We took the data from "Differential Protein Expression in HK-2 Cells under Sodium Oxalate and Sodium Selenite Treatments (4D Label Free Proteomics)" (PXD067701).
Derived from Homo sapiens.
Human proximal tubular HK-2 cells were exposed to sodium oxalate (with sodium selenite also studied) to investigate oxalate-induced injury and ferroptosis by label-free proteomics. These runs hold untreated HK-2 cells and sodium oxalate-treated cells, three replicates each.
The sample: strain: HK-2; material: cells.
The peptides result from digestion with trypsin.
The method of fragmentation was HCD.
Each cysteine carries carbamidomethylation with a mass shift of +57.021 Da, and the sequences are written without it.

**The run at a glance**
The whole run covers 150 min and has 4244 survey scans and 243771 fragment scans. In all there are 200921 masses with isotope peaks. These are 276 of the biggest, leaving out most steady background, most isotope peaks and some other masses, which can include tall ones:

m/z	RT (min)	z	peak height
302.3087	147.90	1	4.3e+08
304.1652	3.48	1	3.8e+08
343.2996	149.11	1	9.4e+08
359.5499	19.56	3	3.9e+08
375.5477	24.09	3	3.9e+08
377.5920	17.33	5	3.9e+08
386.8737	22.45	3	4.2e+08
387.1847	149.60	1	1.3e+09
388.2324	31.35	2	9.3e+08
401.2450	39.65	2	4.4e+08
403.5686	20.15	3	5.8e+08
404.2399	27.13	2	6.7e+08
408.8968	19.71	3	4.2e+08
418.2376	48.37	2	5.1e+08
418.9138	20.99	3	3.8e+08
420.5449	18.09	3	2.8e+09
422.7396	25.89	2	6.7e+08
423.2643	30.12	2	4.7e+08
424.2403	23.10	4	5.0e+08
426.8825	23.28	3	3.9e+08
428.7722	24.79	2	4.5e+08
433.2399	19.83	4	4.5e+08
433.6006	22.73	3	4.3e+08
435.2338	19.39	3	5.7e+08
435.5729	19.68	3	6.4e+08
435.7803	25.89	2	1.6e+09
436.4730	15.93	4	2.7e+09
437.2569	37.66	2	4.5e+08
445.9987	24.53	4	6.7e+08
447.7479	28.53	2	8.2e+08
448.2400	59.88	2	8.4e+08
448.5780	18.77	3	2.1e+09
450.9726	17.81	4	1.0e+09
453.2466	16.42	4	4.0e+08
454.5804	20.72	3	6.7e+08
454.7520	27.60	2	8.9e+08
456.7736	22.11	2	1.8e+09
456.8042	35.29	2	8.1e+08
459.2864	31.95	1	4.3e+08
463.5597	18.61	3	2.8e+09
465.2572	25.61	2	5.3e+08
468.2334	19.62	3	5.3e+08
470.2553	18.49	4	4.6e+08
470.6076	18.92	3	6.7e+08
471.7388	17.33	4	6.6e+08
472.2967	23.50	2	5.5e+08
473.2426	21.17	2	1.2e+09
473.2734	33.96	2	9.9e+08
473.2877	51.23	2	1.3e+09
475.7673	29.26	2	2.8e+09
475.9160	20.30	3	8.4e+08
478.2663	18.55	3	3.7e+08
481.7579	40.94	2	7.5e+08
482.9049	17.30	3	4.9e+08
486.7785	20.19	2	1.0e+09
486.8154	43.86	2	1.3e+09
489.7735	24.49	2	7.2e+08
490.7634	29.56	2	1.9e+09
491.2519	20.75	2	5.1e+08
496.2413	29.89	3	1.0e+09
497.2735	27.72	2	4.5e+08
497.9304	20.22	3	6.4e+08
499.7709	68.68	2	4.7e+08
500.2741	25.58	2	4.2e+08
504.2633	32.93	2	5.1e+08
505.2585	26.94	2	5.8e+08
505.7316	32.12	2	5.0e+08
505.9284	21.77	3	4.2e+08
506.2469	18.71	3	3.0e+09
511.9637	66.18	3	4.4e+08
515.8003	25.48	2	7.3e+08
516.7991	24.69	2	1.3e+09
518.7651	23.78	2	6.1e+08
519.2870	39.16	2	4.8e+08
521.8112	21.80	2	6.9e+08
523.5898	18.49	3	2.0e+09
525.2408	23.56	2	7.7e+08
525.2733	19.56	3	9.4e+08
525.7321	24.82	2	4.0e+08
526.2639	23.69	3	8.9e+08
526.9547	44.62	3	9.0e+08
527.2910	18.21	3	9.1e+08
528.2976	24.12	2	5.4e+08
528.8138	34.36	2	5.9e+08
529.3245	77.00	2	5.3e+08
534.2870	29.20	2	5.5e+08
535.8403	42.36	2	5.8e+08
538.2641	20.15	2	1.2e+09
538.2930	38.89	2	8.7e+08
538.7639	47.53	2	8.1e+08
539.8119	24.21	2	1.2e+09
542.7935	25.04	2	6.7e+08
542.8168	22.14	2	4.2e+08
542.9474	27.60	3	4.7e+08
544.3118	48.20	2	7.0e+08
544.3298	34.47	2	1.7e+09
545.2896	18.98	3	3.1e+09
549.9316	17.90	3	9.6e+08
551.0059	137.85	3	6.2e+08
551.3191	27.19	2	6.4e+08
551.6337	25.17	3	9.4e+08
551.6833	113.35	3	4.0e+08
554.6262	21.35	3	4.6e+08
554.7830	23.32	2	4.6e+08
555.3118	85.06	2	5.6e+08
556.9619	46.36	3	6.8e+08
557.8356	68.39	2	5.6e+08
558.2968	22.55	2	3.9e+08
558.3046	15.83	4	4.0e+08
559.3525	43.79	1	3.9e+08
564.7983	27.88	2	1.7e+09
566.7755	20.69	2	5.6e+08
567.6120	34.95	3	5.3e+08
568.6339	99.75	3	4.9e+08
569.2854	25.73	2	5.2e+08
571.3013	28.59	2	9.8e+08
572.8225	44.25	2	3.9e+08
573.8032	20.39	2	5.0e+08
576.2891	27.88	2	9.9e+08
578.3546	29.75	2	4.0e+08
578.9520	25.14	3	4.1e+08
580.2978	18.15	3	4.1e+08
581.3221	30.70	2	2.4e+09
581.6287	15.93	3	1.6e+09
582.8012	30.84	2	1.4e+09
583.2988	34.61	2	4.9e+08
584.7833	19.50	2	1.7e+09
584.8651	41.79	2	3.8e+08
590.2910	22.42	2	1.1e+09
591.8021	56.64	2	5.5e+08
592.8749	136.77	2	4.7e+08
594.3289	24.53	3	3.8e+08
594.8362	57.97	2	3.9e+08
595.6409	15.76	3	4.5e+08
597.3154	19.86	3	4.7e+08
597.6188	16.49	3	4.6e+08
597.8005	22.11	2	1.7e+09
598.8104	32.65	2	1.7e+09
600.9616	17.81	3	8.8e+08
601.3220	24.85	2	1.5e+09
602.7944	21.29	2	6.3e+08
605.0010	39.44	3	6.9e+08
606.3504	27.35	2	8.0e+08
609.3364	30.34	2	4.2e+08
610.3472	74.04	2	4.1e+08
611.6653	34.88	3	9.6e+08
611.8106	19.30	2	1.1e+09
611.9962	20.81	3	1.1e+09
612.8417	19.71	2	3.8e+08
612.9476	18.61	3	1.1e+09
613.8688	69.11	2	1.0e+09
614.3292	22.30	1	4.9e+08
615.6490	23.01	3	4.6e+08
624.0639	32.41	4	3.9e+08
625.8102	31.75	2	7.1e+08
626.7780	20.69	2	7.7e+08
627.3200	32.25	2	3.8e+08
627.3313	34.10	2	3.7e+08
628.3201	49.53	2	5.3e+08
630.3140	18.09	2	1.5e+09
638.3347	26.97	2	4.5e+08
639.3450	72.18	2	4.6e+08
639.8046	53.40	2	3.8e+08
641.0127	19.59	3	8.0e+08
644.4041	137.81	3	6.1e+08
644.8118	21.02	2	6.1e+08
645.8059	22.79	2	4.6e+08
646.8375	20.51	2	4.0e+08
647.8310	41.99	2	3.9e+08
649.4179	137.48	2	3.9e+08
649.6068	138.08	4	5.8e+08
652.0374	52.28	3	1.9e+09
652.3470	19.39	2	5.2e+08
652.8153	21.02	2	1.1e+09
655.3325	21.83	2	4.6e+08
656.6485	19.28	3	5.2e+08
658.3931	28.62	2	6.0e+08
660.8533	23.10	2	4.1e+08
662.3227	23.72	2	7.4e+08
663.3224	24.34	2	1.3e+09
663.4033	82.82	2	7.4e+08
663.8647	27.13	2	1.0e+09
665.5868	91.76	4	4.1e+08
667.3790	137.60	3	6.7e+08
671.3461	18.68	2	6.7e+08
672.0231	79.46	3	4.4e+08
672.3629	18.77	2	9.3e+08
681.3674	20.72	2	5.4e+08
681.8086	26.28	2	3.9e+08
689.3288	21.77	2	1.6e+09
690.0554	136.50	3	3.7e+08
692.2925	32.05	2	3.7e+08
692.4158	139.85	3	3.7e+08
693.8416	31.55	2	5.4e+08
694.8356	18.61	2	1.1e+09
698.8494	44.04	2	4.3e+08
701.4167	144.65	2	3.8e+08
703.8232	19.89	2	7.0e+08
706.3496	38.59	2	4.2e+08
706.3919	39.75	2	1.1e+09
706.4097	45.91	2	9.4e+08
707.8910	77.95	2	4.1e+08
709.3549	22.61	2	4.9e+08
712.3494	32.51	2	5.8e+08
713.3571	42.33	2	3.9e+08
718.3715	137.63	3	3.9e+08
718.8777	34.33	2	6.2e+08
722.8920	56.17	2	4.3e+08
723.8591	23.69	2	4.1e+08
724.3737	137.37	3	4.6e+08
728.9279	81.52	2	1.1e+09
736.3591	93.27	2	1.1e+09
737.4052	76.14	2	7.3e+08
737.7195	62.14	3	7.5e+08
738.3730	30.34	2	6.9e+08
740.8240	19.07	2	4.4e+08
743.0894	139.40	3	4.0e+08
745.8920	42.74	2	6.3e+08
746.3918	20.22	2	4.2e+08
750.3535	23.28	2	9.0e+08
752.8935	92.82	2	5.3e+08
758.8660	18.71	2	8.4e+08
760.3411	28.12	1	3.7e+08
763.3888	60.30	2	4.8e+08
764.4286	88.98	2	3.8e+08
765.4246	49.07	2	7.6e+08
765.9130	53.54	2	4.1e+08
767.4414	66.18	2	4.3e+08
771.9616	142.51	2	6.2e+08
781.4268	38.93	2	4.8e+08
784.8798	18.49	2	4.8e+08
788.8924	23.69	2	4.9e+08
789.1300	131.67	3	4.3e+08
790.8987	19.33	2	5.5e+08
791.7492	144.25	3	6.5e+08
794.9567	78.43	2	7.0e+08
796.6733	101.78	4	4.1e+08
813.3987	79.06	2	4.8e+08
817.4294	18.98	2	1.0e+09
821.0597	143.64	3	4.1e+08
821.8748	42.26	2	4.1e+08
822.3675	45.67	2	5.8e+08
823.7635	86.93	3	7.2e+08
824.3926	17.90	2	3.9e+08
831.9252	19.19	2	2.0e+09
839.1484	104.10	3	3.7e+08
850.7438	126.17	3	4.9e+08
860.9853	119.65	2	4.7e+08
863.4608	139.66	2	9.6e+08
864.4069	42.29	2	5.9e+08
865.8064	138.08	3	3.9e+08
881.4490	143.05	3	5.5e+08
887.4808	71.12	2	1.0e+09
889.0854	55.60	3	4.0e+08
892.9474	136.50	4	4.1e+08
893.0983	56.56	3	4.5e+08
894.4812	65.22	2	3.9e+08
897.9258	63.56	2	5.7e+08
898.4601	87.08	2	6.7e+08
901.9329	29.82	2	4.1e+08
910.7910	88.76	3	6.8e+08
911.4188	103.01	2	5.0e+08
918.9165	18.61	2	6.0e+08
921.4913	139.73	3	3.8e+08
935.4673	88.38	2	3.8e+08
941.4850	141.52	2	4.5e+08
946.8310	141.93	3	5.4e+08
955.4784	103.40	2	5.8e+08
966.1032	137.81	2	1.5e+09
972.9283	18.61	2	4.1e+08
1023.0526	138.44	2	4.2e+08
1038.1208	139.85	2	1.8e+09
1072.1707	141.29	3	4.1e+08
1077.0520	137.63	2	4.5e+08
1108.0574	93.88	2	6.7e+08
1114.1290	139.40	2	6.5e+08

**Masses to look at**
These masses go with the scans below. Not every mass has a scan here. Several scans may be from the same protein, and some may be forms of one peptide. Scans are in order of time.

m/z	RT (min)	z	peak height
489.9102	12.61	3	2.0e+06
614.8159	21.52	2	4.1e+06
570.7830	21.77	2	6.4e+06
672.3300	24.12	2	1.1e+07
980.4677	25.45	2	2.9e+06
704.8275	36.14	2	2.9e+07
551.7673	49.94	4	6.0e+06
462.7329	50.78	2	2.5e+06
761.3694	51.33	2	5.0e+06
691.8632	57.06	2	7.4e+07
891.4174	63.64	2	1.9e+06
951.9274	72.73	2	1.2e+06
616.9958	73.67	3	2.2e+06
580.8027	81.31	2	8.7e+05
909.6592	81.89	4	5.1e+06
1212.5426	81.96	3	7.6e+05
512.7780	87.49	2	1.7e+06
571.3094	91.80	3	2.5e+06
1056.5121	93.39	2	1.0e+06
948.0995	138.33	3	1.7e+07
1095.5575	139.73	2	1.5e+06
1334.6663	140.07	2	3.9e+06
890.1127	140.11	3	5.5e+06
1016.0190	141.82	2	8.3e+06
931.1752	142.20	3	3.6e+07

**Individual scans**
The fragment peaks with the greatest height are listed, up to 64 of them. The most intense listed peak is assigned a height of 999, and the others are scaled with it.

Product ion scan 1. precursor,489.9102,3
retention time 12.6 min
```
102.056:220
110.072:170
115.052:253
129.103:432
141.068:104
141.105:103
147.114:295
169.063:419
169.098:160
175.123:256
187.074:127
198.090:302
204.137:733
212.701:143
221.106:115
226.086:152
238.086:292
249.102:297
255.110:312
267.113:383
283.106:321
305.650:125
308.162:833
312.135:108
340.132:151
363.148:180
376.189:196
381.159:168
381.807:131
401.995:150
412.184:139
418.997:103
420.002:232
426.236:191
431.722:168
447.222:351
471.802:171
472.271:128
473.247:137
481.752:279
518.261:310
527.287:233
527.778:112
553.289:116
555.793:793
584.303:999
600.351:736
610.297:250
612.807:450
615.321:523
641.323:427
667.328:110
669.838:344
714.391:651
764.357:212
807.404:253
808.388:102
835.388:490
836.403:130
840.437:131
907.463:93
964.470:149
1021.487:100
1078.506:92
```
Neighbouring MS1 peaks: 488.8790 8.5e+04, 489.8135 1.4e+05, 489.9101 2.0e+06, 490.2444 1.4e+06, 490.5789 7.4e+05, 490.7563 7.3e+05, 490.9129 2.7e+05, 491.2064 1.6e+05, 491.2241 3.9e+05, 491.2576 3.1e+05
Fragment assignments: y14^2 at 584.30; y7^2 at 308.16; y13^2 at 555.79; y2 at 204.14; y7 at 615.32; b11-H2O at 835.39; y15^2 at 612.81; y1-H2O at 129.10; y16^2 at 641.32; b2-H2O at 169.06; y5 at 447.22; y17^2 at 669.84; b4-H2O at 283.11; y6 at 518.26; y1 at 147.11; internal-GG at 115.05; y12^2 at 527.29; a1 at 102.06; b10-H2O at 764.36; y4 at 376.19; internal-AP at 169.10; b3-H2O at 226.09; b5-H2O at 340.13; internal-PAAGD at 412.18; y10 at 840.44; b2 at 187.07; internal-AP-CO at 141.11; b13 at 1021.49
Sequence: EGGGGGGRPGAPAAGDGK
Certainty: firm

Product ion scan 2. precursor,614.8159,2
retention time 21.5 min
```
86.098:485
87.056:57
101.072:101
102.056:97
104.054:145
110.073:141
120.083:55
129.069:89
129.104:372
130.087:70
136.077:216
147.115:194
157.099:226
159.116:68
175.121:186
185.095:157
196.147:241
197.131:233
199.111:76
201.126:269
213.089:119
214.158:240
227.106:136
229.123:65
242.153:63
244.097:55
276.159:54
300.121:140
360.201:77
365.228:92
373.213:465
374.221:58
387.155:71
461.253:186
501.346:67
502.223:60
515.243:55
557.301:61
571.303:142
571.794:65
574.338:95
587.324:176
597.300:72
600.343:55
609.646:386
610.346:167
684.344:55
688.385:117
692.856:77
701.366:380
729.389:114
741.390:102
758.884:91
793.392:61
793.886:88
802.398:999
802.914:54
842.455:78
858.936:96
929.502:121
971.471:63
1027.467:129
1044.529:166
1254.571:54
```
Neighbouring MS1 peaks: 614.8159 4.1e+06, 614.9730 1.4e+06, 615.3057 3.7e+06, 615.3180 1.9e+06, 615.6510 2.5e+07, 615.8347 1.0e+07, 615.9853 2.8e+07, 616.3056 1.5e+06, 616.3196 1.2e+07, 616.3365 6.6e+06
Fragment assignments: imm L/I at 86.10; y3 at 373.21; y1-H2O at 129.10; a2 at 157.10; y1 at 147.12; y9 at 1044.53; b2 at 185.10; y10^2 at 571.30; b3 at 300.12; y8 at 929.50; y6 at 729.39; imm E at 102.06; b4 at 387.16; y1-NH3 at 130.09; imm N at 87.06; y5 at 600.34; y2 at 276.16
Sequence: SPDSLENIPEK
Certainty: firm

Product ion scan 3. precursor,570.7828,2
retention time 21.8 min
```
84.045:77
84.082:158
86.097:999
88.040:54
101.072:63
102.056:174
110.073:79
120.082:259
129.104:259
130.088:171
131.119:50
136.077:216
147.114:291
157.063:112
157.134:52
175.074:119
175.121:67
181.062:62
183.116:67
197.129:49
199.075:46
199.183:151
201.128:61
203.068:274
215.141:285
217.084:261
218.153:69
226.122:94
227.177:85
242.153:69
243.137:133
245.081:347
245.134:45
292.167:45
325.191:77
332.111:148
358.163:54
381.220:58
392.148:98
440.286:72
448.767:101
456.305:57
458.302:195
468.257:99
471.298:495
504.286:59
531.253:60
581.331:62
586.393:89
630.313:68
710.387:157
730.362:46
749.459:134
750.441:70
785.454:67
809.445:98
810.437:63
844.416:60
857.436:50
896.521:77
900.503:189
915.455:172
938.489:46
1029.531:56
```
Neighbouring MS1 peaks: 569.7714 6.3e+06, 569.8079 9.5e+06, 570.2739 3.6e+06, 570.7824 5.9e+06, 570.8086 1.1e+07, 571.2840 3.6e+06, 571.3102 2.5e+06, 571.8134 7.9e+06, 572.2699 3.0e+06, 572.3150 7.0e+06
Fragment assignments: imm L/I at 86.10; y1 at 147.11; b2 at 203.07; y1-H2O at 129.10; imm Y at 136.08; imm E at 102.06; y1-NH3 at 130.09; imm K-NH3 at 84.08; y6 at 710.39; b3 at 332.11; a2 at 175.07; y4 at 468.26; y7 at 809.45; imm E-H2O at 84.05; y2 at 218.15; y5 at 581.33; y2-NH3 at 201.13; y3 at 381.22; imm D at 88.04; internal-EVE at 358.16; y8 at 938.49
Sequence: SDEVELSYAK
Certainty: firm

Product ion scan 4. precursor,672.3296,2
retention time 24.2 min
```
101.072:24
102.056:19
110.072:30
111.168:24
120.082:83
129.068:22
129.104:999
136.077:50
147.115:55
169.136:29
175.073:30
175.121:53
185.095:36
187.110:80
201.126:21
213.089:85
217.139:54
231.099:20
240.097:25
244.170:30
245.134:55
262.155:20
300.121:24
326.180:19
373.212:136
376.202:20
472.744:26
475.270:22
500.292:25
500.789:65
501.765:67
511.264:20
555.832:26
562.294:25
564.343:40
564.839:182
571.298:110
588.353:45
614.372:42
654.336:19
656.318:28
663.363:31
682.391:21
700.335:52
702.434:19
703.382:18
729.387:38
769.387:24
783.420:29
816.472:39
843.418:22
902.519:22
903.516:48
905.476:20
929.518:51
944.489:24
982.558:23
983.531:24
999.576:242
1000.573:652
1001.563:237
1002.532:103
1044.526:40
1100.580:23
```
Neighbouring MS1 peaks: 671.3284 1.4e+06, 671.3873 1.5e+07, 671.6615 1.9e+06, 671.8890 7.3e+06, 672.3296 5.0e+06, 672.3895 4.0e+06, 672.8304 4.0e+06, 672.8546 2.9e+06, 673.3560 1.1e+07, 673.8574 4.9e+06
Relative to scan 2, this peptide measures about 115.03 Da heavier. Shared peaks include that scan's y1, y3, y6, y9 and y10^2. Shifted by that mass: scan 2's b2 to 300.12 (b3 here).
Fragment assignments: y1-H2O at 129.10; y3 at 373.21; y10^2 at 571.30; y1 at 147.12; y9 at 1044.53; y6 at 729.39; a2 at 175.07; y10-H2O^2 at 562.29; b3 at 300.12; imm E at 102.06
Sequence: DSPDSLENIPEK
Certainty: fair

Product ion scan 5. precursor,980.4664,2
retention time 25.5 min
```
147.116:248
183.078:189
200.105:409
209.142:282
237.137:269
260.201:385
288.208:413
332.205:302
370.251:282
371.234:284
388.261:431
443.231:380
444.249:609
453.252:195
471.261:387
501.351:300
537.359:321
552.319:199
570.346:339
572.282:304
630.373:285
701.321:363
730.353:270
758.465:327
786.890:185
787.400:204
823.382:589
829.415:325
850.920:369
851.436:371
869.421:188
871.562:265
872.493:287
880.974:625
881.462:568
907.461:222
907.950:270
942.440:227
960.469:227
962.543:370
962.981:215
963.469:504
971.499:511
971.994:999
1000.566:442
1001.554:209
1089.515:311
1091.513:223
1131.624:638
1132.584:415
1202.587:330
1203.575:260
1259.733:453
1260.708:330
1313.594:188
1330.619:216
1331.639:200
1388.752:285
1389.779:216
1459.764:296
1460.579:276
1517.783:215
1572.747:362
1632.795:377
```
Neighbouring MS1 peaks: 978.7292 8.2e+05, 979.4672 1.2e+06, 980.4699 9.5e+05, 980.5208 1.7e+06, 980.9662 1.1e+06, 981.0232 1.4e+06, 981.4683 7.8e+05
Fragment assignments: b3-H2O at 332.21; a2 at 209.14; b2 at 237.14; y7 at 869.42; y11 at 1313.59
Sequence: HVLCHNCAVEFNFGQK
Certainty: tentative

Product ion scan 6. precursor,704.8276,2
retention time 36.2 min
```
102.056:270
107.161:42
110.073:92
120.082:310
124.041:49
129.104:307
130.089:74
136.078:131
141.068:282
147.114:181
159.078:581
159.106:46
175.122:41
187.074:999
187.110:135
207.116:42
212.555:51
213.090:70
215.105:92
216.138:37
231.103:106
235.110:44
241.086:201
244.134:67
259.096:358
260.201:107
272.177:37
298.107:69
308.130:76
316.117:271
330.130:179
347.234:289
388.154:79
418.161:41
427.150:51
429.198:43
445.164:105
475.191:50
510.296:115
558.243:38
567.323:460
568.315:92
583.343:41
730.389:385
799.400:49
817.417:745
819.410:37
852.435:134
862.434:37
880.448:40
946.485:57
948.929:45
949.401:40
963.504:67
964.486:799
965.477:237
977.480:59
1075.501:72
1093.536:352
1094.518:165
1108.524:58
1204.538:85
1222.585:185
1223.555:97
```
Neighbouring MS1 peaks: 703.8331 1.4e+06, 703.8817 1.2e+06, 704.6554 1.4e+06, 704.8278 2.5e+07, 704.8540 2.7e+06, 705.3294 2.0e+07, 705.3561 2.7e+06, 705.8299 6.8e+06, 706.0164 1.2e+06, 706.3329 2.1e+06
Fragment assignments: b2 at 187.07; y8 at 964.49; y7 at 817.42; a2 at 159.08; y5 at 567.32; y6 at 730.39; internal-EE at 259.10; y9 at 1093.54; imm F at 120.08; y1-H2O at 129.10; y3 at 347.23; b3 at 316.12; imm E at 102.06; internal-EE-H2O at 241.09; y10 at 1222.59; y1 at 147.11; imm Y at 136.08; y4 at 510.30; y2 at 260.20; internal-EE-CO at 231.10; b4 at 445.16; internal-SYG at 308.13; y1-NH3 at 130.09; b3-H2O at 298.11; y8-H2O at 946.49; b4-H2O at 427.15; y7-H2O at 799.40; internal-FS at 235.11; internal-FS-CO at 207.12
Sequence: GEEEFSYGYSLK
Certainty: firm

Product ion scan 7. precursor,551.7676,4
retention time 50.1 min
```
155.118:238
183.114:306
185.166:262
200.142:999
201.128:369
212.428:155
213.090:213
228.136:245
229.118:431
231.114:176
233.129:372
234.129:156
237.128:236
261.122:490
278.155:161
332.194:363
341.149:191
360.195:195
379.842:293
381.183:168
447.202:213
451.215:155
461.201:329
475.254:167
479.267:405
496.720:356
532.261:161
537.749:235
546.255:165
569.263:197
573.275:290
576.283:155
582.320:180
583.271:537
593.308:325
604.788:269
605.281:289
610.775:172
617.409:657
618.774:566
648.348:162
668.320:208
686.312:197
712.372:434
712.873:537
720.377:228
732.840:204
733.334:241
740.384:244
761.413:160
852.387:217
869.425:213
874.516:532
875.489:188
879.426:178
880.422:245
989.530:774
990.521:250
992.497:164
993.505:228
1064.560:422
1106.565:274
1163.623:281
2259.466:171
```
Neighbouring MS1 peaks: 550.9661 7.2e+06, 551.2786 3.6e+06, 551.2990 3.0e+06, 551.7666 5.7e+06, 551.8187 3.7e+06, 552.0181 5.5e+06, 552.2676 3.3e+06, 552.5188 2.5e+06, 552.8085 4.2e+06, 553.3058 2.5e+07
Fragment assignments: b10^2 at 618.77; b9^2 at 583.27; y4 at 479.27; y3 at 332.19; y5 at 593.31; y6 at 740.38; y7-NH3 at 852.39; y7 at 869.43; b11^2 at 668.32; b12^2 at 732.84; y17^3 at 686.31; y5-NH3 at 576.28
Sequence: FPHVLCHNCAVEFNFGQK
Certainty: good

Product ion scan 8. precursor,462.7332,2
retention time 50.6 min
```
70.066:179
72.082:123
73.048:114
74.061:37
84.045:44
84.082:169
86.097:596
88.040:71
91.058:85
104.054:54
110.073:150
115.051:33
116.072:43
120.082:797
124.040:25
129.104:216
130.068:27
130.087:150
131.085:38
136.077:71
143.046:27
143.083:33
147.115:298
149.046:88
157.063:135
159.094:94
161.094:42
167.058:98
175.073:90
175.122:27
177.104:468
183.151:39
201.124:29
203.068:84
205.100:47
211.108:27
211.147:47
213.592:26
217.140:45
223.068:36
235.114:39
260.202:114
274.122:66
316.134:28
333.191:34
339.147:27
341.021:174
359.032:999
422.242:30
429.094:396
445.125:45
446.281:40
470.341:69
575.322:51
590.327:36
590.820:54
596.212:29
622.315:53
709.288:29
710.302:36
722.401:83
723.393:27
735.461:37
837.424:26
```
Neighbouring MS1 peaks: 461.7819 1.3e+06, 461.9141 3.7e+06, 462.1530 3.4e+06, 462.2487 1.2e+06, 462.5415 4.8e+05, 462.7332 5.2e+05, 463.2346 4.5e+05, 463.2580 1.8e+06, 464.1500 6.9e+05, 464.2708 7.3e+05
Fragment assignments: imm F at 120.08; imm L/I at 86.10; y1 at 147.12; y1-H2O at 129.10; imm K-NH3 at 84.08; y1-NH3 at 130.09; y2 at 260.20; imm W at 159.09; a2 at 175.07; b2 at 203.07; y5 at 722.40; imm D at 88.04; y4 at 575.32; imm E-H2O at 84.05; y3 at 446.28; y6 at 837.42
Sequence: SDFEWLK
Certainty: good

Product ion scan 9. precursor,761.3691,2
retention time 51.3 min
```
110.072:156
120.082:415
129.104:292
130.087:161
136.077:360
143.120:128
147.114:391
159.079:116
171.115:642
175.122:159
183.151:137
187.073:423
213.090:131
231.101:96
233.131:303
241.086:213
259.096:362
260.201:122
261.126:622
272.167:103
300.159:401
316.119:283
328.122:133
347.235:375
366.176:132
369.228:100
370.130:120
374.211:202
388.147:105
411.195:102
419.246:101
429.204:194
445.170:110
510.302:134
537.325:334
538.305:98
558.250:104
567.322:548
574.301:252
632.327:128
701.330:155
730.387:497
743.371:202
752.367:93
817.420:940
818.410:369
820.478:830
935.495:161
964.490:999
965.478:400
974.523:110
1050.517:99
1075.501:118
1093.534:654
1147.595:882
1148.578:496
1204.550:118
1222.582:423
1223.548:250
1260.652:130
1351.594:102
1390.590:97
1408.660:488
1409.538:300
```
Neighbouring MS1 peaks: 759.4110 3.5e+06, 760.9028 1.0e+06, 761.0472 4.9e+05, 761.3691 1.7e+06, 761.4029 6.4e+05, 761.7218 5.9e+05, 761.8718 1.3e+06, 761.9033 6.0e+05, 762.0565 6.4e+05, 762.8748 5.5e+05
Compared with scan 6, this peptide measures about 113.08 Da heavier. The peaks in common include that scan's y3, y4, y5, y6, y7, y8, y9 and y10. Moved by the same mass: scan 6's b2 to 300.16 (b3 here), b3 to 429.20 (b4 here), b4 to 558.25 (b5 here).
Fragment assignments: y8 at 964.49; y7 at 817.42; y9 at 1093.53; b2 at 171.12; y5 at 567.32; y6 at 730.39; y12 at 1408.66; y10 at 1222.58; internal-GE at 187.07; imm F at 120.08; b3 at 300.16; y1 at 147.11; y3 at 347.24; internal-EE at 259.10; imm Y at 136.08; y1-H2O at 129.10; internal-GEE at 316.12; internal-EE-H2O at 241.09; b4 at 429.20; y1-NH3 at 130.09; y4 at 510.30; a2 at 143.12; y2 at 260.20; internal-GE-CO at 159.08; b5 at 558.25; a3 at 272.17; b4-H2O at 411.20; internal-EE-CO at 231.10; precursor-H2O^2 at 752.37
Sequence: LGEEEFSYGYSLK
Certainty: firm

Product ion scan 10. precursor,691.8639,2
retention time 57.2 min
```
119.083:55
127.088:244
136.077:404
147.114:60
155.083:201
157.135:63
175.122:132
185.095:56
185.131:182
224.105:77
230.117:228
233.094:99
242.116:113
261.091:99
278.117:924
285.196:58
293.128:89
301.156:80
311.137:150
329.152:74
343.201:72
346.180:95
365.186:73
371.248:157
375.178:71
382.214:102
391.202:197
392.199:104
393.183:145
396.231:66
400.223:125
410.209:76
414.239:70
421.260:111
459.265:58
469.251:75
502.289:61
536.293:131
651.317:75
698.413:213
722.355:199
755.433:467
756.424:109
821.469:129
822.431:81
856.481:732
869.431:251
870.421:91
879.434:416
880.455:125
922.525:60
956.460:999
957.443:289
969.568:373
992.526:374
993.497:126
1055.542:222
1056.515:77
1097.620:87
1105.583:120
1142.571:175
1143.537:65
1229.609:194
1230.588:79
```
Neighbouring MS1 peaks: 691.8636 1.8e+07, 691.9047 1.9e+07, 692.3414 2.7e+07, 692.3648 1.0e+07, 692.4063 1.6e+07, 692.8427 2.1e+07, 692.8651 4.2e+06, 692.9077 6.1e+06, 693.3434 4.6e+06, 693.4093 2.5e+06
Fragment assignments: b2 at 278.12; y8 at 879.43; imm Y at 136.08; y9 at 992.53; b3 at 391.20; y3 at 393.18; b2-NH3 at 261.09; internal-TIM at 346.18; y3-H2O at 375.18; y1 at 147.11
Sequence: YNILGTNTIMDK
Certainty: good
Likely co-fragmented peptide: LATQLTGPVMPVR (2+, m/z 691.91): y1 at 175.12; b2 at 185.13; b4 at 414.24; y4 at 502.29; y6 at 698.41; y7 at 755.43; y8 at 856.48; y9 at 969.57; y10 at 1097.62

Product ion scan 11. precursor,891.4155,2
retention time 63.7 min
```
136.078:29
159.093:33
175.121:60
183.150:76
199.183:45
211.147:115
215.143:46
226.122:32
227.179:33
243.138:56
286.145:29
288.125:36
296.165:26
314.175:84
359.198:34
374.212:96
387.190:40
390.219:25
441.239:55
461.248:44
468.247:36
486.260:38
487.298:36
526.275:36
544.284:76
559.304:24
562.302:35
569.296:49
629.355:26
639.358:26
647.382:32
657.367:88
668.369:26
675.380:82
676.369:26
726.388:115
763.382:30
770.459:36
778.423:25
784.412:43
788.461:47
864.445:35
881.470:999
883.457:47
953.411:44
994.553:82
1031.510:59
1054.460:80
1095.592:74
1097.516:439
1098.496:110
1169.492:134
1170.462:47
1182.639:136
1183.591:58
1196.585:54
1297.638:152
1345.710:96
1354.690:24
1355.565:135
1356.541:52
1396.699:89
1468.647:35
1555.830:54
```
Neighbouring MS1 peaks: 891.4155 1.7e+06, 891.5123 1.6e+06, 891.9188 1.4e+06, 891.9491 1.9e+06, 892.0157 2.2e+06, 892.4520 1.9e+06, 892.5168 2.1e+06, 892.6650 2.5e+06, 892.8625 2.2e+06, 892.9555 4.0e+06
Fragment assignments: y11 at 1355.57; y10 at 1169.49; b3 at 314.18; y9 at 1054.46; y1 at 175.12; b2 at 243.14; b11-H2O at 1196.59; a2 at 215.14; y8 at 953.41; y12 at 1468.65; imm W at 159.09; imm Y at 136.08; b3-H2O at 296.17
Sequence: ELALWDTAGQEDYDR
Certainty: firm

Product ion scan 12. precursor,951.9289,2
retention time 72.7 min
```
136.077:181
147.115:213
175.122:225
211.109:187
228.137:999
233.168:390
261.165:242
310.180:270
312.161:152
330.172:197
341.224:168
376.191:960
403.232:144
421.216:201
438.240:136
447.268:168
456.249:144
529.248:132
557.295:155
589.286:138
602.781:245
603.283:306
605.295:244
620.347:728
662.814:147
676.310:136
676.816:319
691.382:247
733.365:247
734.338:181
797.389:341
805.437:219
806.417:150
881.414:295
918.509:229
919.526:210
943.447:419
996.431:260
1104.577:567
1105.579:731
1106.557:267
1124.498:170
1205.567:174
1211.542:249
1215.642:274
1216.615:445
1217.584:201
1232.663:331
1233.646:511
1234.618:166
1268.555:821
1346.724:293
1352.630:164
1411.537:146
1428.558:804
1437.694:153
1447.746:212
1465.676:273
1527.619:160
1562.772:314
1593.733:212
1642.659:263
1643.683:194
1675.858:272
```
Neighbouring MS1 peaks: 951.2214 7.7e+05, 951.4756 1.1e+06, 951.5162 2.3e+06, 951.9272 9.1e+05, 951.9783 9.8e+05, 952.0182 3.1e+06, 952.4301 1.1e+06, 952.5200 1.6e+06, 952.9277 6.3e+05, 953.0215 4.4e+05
Fragment assignments: b3 at 376.19; y11 at 1268.56; y12 at 1428.56; a2 at 233.17; y7 at 881.41; y14 at 1642.66; y8 at 996.43; y10 at 1211.54; y5 at 605.30; b2 at 261.17; y1 at 175.12; y6 at 734.34; y9 at 1124.50; y13 at 1527.62; y12-NH3 at 1411.54; y3 at 403.23
Sequence: LFDVCGSQDFESDLDR
Certainty: firm
Likely co-fragmented peptide: VQLDTIQGELNAPTQFK (2+, m/z 951.52): y1 at 147.12; b2 at 228.14; b3 at 341.22; b4 at 456.25; b5 at 557.30; y5 at 620.35; y6 at 691.38; y8 at 918.51; y10 at 1104.58

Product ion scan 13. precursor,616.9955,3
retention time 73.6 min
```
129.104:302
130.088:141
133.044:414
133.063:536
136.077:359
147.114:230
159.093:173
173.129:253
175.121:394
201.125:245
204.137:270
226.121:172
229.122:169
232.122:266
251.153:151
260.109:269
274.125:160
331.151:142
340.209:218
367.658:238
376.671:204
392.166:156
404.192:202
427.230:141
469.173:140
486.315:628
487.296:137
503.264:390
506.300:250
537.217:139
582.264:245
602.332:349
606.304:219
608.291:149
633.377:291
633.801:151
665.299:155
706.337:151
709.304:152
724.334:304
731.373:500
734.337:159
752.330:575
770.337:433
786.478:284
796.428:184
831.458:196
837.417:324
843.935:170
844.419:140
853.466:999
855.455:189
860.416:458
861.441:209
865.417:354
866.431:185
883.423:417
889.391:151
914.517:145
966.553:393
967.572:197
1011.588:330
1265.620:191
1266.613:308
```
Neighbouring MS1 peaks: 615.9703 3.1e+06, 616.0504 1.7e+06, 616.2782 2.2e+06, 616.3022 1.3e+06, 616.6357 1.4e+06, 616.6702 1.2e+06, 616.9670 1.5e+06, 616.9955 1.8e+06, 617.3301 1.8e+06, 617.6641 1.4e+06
Fragment assignments: y7 at 853.47; y4 at 486.32; b7-H2O at 752.33; b7 at 770.34; b8 at 883.42; y8 at 966.55; imm Y at 136.08; b8-H2O at 865.42; y1-H2O at 129.10; y5 at 633.38; b5 at 582.26; y1 at 147.11; b7-H2O^2 at 376.67; y6 at 796.43; b6-H2O at 665.30; y7^2 at 427.23; y1-NH3 at 130.09; b4 at 469.17
Sequence: HSDELTSLLGYFPNKK
Certainty: good

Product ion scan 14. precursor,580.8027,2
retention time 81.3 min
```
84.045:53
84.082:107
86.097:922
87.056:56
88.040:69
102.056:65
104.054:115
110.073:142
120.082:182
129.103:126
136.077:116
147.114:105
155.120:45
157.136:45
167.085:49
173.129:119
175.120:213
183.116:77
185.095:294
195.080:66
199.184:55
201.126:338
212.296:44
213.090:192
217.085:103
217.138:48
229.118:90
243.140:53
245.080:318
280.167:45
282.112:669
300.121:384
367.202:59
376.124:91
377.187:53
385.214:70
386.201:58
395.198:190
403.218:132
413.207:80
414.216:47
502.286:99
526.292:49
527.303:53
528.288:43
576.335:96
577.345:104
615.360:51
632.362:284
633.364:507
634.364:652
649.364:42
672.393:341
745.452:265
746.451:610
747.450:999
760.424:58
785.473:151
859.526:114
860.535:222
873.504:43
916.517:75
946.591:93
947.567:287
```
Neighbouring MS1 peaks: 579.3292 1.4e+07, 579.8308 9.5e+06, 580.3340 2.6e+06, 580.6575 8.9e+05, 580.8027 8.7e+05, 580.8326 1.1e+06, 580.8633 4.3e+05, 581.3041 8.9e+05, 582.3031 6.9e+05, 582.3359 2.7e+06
Fragment assignments: imm L/I at 86.10; y6 at 672.39; b2 at 245.08; y1 at 175.12; y7 at 785.47; y3 at 403.22; imm M at 104.05; a2 at 217.09; y4 at 502.29; b3 at 376.12; y8 at 916.52; a1 at 88.04; imm E at 102.06; imm E-H2O at 84.05; y5 at 615.36
Sequence: DEMLGLVPMR
Certainty: firm

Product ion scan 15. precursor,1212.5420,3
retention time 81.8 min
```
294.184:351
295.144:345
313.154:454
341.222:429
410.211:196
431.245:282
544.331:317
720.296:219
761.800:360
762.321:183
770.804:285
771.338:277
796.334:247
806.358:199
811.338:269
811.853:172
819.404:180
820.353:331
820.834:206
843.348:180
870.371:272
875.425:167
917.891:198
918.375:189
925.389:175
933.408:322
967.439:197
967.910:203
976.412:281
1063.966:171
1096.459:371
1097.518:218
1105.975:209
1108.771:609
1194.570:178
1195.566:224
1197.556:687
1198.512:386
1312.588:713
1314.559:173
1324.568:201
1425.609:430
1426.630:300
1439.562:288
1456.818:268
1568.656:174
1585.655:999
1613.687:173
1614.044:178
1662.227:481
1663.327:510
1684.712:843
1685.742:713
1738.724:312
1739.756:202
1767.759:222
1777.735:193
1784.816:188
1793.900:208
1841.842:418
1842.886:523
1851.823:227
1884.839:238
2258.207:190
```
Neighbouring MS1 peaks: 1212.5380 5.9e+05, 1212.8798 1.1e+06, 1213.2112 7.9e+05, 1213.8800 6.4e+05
Fragment assignments: y12 at 1585.66; y10 at 1312.59; y9 at 1197.56; y27^2 at 1662.23; b3 at 313.15; y2 at 294.18; b3-H2O at 295.14; y7 at 933.41; y4 at 544.33; y3 at 431.25; b17^2 at 976.41; y15 at 1884.84; b19^2 at 1105.98; b17-NH3^2 at 967.91; b16-H2O^2 at 917.89; b4 at 410.21; b16-NH3^2 at 918.38; y6 at 819.40; y12-NH3 at 1568.66; y26^2 at 1613.69
Sequence: SPQPPVEEEDEHFDDTVVCLDTYNCDLHFK
Certainty: good

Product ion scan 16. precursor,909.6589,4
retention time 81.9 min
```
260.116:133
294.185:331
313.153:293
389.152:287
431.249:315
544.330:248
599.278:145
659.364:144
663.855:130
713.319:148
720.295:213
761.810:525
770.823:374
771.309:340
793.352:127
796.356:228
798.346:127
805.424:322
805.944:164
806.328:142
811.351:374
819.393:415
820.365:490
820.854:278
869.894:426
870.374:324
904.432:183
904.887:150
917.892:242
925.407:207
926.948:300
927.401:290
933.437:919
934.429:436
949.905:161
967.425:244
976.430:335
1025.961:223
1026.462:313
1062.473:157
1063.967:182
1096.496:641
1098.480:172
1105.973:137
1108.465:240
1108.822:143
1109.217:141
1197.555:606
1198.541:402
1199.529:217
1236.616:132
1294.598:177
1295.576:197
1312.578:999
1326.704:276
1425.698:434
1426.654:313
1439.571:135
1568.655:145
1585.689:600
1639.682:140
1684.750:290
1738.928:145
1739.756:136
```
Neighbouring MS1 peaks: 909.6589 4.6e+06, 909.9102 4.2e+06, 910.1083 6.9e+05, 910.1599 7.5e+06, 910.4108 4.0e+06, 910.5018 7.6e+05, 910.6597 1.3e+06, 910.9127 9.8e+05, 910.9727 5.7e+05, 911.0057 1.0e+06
The same neutral mass as scan 15, at another charge and at about the same time. The peaks in common include scan 15's b19^2, y2, y3, y4, y6, y9, y10 and y12.
Fragment assignments: y10 at 1312.58; y7 at 933.44; y8 at 1096.50; y9 at 1197.56; y12 at 1585.69; y15-NH3^2 at 934.43; y6 at 819.39; b17^2 at 976.43; y2 at 294.19; y3 at 431.25; b18^2 M+1 at 1026.46; b3 at 313.15; y13 at 1684.75; internal-CLD at 389.15; y4 at 544.33; b17-H2O^2 at 967.43; b16-H2O^2 at 917.89; b18^2 at 1025.96; y9^2 at 599.28; y12-NH3 at 1568.66; y5 at 659.36; b19^2 at 1105.97; y12^2 at 793.35
Sequence: SPQPPVEEEDEHFDDTVVCLDTYNCDLHFK
Certainty: good

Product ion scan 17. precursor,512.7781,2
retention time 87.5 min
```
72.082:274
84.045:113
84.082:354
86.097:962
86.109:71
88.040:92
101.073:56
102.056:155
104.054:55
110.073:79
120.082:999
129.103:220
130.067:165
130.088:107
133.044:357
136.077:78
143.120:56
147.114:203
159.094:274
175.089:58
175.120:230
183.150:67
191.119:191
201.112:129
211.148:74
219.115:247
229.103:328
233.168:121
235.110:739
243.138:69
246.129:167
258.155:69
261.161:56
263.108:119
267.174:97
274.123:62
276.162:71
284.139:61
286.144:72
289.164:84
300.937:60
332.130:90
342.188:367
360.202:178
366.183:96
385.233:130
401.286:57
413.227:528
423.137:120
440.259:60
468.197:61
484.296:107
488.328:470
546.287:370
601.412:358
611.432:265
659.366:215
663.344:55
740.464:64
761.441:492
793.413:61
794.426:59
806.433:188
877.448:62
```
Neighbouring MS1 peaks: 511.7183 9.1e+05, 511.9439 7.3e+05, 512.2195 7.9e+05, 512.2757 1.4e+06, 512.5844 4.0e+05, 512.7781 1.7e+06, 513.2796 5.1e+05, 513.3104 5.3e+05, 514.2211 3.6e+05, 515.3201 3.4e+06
Fragment assignments: imm F at 120.08; imm L/I at 86.10; y5 at 546.29; y4-H2O at 342.19; imm W at 159.09; b2 at 219.12; y1 at 175.12; y6 at 659.37; a2 at 191.12; y7 at 806.43; y4 at 360.20; b3 at 366.18; y3 at 289.16; b7 at 793.41
Sequence: FAFLWAGGR
Certainty: firm

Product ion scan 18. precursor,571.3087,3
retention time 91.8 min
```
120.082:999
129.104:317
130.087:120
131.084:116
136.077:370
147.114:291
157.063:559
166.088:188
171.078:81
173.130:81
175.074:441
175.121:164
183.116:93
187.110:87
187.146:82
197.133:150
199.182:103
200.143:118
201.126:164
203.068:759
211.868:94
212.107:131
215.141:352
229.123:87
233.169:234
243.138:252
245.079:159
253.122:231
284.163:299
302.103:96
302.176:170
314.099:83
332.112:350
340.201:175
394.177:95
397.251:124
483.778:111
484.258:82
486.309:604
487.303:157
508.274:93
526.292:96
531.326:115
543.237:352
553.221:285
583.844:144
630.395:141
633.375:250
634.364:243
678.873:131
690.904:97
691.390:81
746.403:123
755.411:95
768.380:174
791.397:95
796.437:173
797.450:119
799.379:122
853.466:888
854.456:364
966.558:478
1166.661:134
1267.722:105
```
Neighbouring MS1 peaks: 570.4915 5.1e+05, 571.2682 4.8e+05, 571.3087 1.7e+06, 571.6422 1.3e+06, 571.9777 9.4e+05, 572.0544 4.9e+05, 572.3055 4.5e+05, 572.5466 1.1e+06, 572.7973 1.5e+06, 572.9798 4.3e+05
Against scan 13, this peptide measures about 137.06 Da lighter. Recurring here: scan 13's y1, y4, y5, y6, y7 and y8. Moved by the same mass: that scan's b4 to 332.11 (b3 here).
Fragment assignments: imm F at 120.08; y7 at 853.47; b2 at 203.07; y4 at 486.31; y8 at 966.56; a2 at 175.07; imm Y at 136.08; internal-LT at 215.14; b3 at 332.11; y1-H2O at 129.10; internal-LTS-H2O at 284.16; y1 at 147.11; internal-EL at 243.14; y5 at 633.38; y11^2 at 634.36; internal-PNK at 340.20; y6 at 796.44; internal-LTS at 302.18; internal-SL at 201.13; internal-DE at 245.08; y10^2 at 583.84; y10 at 1166.66; internal-PN at 212.11; y1-NH3 at 130.09; y8^2 at 483.78; y11 at 1267.72; y12^2 at 690.90; internal-SL-H2O at 183.12; b3-H2O at 314.10; internal-LT-CO at 187.15; internal-SL-CO at 173.13
Sequence: SDELTSLLGYFPNKK
Certainty: firm

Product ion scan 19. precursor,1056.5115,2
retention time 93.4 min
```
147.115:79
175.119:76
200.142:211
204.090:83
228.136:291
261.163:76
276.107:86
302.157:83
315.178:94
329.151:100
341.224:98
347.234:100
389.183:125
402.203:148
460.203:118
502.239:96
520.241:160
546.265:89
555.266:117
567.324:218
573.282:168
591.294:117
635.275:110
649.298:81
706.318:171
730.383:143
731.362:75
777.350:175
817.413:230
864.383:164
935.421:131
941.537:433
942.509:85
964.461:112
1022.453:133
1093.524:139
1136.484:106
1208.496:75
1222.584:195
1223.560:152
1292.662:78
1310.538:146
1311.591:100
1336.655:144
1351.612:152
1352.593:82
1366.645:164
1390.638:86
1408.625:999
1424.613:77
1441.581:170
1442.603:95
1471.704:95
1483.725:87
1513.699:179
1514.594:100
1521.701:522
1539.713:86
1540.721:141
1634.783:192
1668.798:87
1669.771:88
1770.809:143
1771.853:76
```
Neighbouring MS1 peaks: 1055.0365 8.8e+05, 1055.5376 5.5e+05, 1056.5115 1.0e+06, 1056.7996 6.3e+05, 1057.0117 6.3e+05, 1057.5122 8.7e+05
Against scan 9, the neutral mass is about 590.28 Da heavier. The peaks in common include that scan's y1, y3, y5, y6, y7, y9 and y10.
Fragment assignments: y12 at 1408.63; y13 at 1521.70; y7 at 817.41; y5 at 567.32; y10 at 1222.58; y14 at 1634.78; y11 at 1351.61; y6 at 730.38; y9 at 1093.52; y8 at 964.46; y3 at 347.23; b4-H2O at 329.15; y12-H2O at 1390.64; internal-GML at 302.16; y1 at 147.12
Sequence: TTSGMLLGEEEFSYGYSLK
Certainty: firm

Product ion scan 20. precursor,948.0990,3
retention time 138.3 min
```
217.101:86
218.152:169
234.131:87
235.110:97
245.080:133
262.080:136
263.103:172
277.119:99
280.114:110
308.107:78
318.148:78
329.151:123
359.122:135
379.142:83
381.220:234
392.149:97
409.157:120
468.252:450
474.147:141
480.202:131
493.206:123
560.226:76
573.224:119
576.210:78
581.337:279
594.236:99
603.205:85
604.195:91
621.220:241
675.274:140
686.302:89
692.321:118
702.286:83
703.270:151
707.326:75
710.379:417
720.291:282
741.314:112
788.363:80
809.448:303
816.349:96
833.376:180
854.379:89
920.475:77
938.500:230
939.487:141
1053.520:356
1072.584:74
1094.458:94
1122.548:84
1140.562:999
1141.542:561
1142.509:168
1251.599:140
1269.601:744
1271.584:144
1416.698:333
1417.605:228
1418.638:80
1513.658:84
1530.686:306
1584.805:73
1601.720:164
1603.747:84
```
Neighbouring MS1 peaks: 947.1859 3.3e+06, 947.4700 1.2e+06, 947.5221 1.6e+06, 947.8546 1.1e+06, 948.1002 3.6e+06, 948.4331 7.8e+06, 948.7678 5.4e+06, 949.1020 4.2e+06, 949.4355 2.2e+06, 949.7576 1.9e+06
Against scan 3, this peptide measures about 1701.72 Da heavier. Recurring here: scan 3's y2, y3, y4, y5, y6, y7 and y8.
Fragment assignments: y10 at 1140.56; y11 at 1269.60; y4 at 468.25; y6 at 710.38; y9 at 1053.52; y7 at 809.45; b6 at 720.29; y5 at 581.34; b5 at 621.22; y3 at 381.22; y8 at 938.50; b7 at 833.38; b2 at 263.10; y2 at 218.15; b6-NH3 at 703.27; y11-H2O at 1251.60; internal-DEN at 359.12; internal-DE at 245.08; internal-NDV at 329.15; internal-TCF at 409.16; internal-CF-CO at 280.11; internal-FE at 277.12; b3 at 392.15; a2 at 235.11; b7-NH3 at 816.35; b9 at 1094.46; b5-NH3 at 604.20; b5-H2O at 603.21; y10-H2O at 1122.55; b6-H2O at 702.29; internal-CF at 308.11; y8-H2O at 920.48
Sequence: FDENDVITCFANFESDEVELSYAK
Certainty: firm

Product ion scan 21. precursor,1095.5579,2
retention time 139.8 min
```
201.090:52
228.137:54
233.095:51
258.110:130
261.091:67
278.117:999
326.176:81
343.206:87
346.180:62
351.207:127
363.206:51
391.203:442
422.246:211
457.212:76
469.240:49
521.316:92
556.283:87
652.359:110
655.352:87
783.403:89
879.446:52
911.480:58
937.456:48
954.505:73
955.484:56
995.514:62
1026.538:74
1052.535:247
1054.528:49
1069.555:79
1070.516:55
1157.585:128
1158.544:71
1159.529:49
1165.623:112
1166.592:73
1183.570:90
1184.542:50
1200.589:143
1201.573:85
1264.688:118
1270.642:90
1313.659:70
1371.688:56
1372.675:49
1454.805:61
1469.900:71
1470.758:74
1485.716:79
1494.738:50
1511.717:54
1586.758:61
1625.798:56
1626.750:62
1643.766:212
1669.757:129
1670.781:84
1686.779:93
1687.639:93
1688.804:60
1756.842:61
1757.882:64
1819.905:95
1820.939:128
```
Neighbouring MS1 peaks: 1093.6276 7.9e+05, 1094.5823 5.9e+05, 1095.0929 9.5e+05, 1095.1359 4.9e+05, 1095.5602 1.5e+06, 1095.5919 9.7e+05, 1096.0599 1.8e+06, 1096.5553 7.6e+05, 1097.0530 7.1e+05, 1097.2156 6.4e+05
Fragment assignments: nothing assigned
Sequence: unassigned

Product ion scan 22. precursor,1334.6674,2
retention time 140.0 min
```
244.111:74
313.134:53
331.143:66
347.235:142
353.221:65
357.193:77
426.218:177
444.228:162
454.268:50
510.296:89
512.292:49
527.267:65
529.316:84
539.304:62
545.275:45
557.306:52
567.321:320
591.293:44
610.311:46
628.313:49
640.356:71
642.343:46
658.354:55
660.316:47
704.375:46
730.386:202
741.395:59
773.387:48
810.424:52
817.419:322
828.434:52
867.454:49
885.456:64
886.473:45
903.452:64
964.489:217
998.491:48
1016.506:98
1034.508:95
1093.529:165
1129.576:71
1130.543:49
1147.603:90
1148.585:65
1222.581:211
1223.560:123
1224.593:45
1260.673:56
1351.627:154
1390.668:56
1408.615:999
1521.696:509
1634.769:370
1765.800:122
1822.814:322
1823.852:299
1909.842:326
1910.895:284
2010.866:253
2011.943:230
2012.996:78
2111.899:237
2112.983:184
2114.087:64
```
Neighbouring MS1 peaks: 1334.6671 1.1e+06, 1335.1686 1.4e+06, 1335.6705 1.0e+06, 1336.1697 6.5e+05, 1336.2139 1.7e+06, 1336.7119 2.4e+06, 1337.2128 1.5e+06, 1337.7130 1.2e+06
Against scan 19, this peptide measures about 556.31 Da heavier. Recurring here: that scan's y6, y7, y9, y10, y11, y12, y13 and y14.
Fragment assignments: y12 at 1408.62; y13 at 1521.70; y14 at 1634.77; y7 at 817.42; y5 at 567.32; y8 at 964.49; y10 at 1222.58; y6 at 730.39; b4-H2O at 426.22; y9 at 1093.53; b4 at 444.23; y11 at 1351.63; y3 at 347.24; b10-H2O at 1016.51; b10 at 1034.51; b11 at 1147.60; y4 at 510.30; a5 at 529.32; b3 at 357.19; internal-GW at 244.11; b11-H2O at 1129.58; b6-H2O at 640.36; internal-GWS at 331.14; b9 at 903.45; b9-H2O at 885.46; b5-H2O at 539.30; b7-H2O at 741.40; b12 at 1260.67; b6 at 658.35; internal-GWS-H2O at 313.13; b8-H2O at 828.43; b5 at 557.31
Sequence: IGWSLTTSGMLLGEEEFSYGYSLK
Certainty: firm

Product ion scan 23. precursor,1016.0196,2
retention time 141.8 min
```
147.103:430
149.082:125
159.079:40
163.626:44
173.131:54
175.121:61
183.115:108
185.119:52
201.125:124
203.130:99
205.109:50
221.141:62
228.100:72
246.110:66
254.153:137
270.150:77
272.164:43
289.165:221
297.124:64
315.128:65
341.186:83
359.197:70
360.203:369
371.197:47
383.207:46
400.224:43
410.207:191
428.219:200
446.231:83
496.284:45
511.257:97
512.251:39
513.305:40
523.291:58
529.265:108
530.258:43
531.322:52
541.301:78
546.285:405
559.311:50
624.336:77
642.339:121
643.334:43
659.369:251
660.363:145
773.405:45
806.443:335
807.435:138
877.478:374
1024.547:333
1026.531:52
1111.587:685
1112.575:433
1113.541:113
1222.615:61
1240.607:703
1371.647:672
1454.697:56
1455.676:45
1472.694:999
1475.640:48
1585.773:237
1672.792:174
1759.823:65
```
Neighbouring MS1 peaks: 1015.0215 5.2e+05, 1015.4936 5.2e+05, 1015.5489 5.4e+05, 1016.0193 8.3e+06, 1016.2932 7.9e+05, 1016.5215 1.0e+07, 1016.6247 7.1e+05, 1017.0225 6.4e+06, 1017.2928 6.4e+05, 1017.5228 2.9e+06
Compared with scan 17, this peptide measures about 1006.48 Da heavier. The peaks in common include that scan's y1, y3, y4, y5, y6 and y7.
Fragment assignments: y13 at 1472.69; y11 at 1240.61; y10 at 1111.59; y12 at 1371.65; y5 at 546.29; y8 at 877.48; y4 at 360.20; y7 at 806.44; y9 at 1024.55; y6 at 659.37; y14 at 1585.77; y3 at 289.17; b5-H2O at 428.22; y15 at 1672.79; b7 at 660.36; b3-H2O at 254.15; b2 at 201.13; b7-H2O at 642.34; b2-H2O at 183.12; y5-NH3 at 529.27; b4-H2O at 341.19; b5 at 446.23; b6-H2O at 541.30; internal-SAS-H2O at 228.10; b4 at 359.20; internal-SAS at 246.11; y16 at 1759.82; y11-H2O at 1222.62; y1 at 175.12; y13-H2O at 1454.70; a2 at 173.13; a6 at 531.32; b6 at 559.31; b8-H2O at 773.41; y13-NH3 at 1455.68; b3 at 272.16; internal-SA at 159.08
Sequence: LSASSLTMESFAFLWAGGR
Certainty: firm

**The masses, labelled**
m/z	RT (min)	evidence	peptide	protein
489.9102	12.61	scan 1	EGGGGGGRPGAPAAGDGK	HNRNPU
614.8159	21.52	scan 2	SPDSLENIPEK	RHOA (or a close relative)
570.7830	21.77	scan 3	SDEVELSYAK	HNRNPU
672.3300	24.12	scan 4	DSPDSLENIPEK (uncertain)	RHOA (or a close relative), if the peptide is right
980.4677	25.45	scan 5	HVLCHNCAVEFNFGQK (uncertain)	HNRNPU, if the peptide is right
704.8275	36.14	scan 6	GEEEFSYGYSLK	HNRNPU
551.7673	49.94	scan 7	FPHVLCHNCAVEFNFGQK	HNRNPU
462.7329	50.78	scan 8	SDFEWLK	SNX12
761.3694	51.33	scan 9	LGEEEFSYGYSLK	HNRNPU
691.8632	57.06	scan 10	YNILGTNTIMDK	HNRNPU
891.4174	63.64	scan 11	ELALWDTAGQEDYDR	RHOA (or a close relative)
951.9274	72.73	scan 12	LFDVCGSQDFESDLDR	RAD50
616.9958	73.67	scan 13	HSDELTSLLGYFPNKK	RAD50
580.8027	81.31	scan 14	DEMLGLVPMR	RAD50
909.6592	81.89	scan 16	SPQPPVEEEDEHFDDTVVCLDTYNCDLHFK	HNRNPU
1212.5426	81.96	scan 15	SPQPPVEEEDEHFDDTVVCLDTYNCDLHFK	HNRNPU
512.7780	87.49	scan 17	FAFLWAGGR	HNRNPU
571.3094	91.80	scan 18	SDELTSLLGYFPNKK	RAD50
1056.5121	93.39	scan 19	TTSGMLLGEEEFSYGYSLK	HNRNPU
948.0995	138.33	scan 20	FDENDVITCFANFESDEVELSYAK	HNRNPU
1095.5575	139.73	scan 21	no label	-
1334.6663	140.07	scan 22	IGWSLTTSGMLLGEEEFSYGYSLK	HNRNPU
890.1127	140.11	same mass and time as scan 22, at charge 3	IGWSLTTSGMLLGEEEFSYGYSLK	HNRNPU
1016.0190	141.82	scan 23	LSASSLTMESFAFLWAGGR	HNRNPU
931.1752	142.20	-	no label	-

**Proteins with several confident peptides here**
- Scans 1, 3, 6, 7, 9, 10, 15, 16, 17, 19, 20, 22 and 23: 12 peptides of Heterogeneous nuclear ribonucleoprotein U (HNRNPU, Q00839). These scans cover residues 217-234, 271-300, 306-324, 361-384, 400-423, 445-462 and 525-536 of its 825 residues. Scan 5 may belong here too.
- Scans 2 and 11: 2 peptides of Transforming protein RhoA (RHOA, P61586). These scans cover residues 54-68 and 88-98 of its 193 residues. Each could also come from a close relative. Scan 4 may belong here too.
- Scans 12, 13, 14 and 18: 4 peptides of DNA repair protein RAD50 (RAD50, Q92878). These scans cover residues 559-574, 629-644 and 727-736 of its 1312 residues.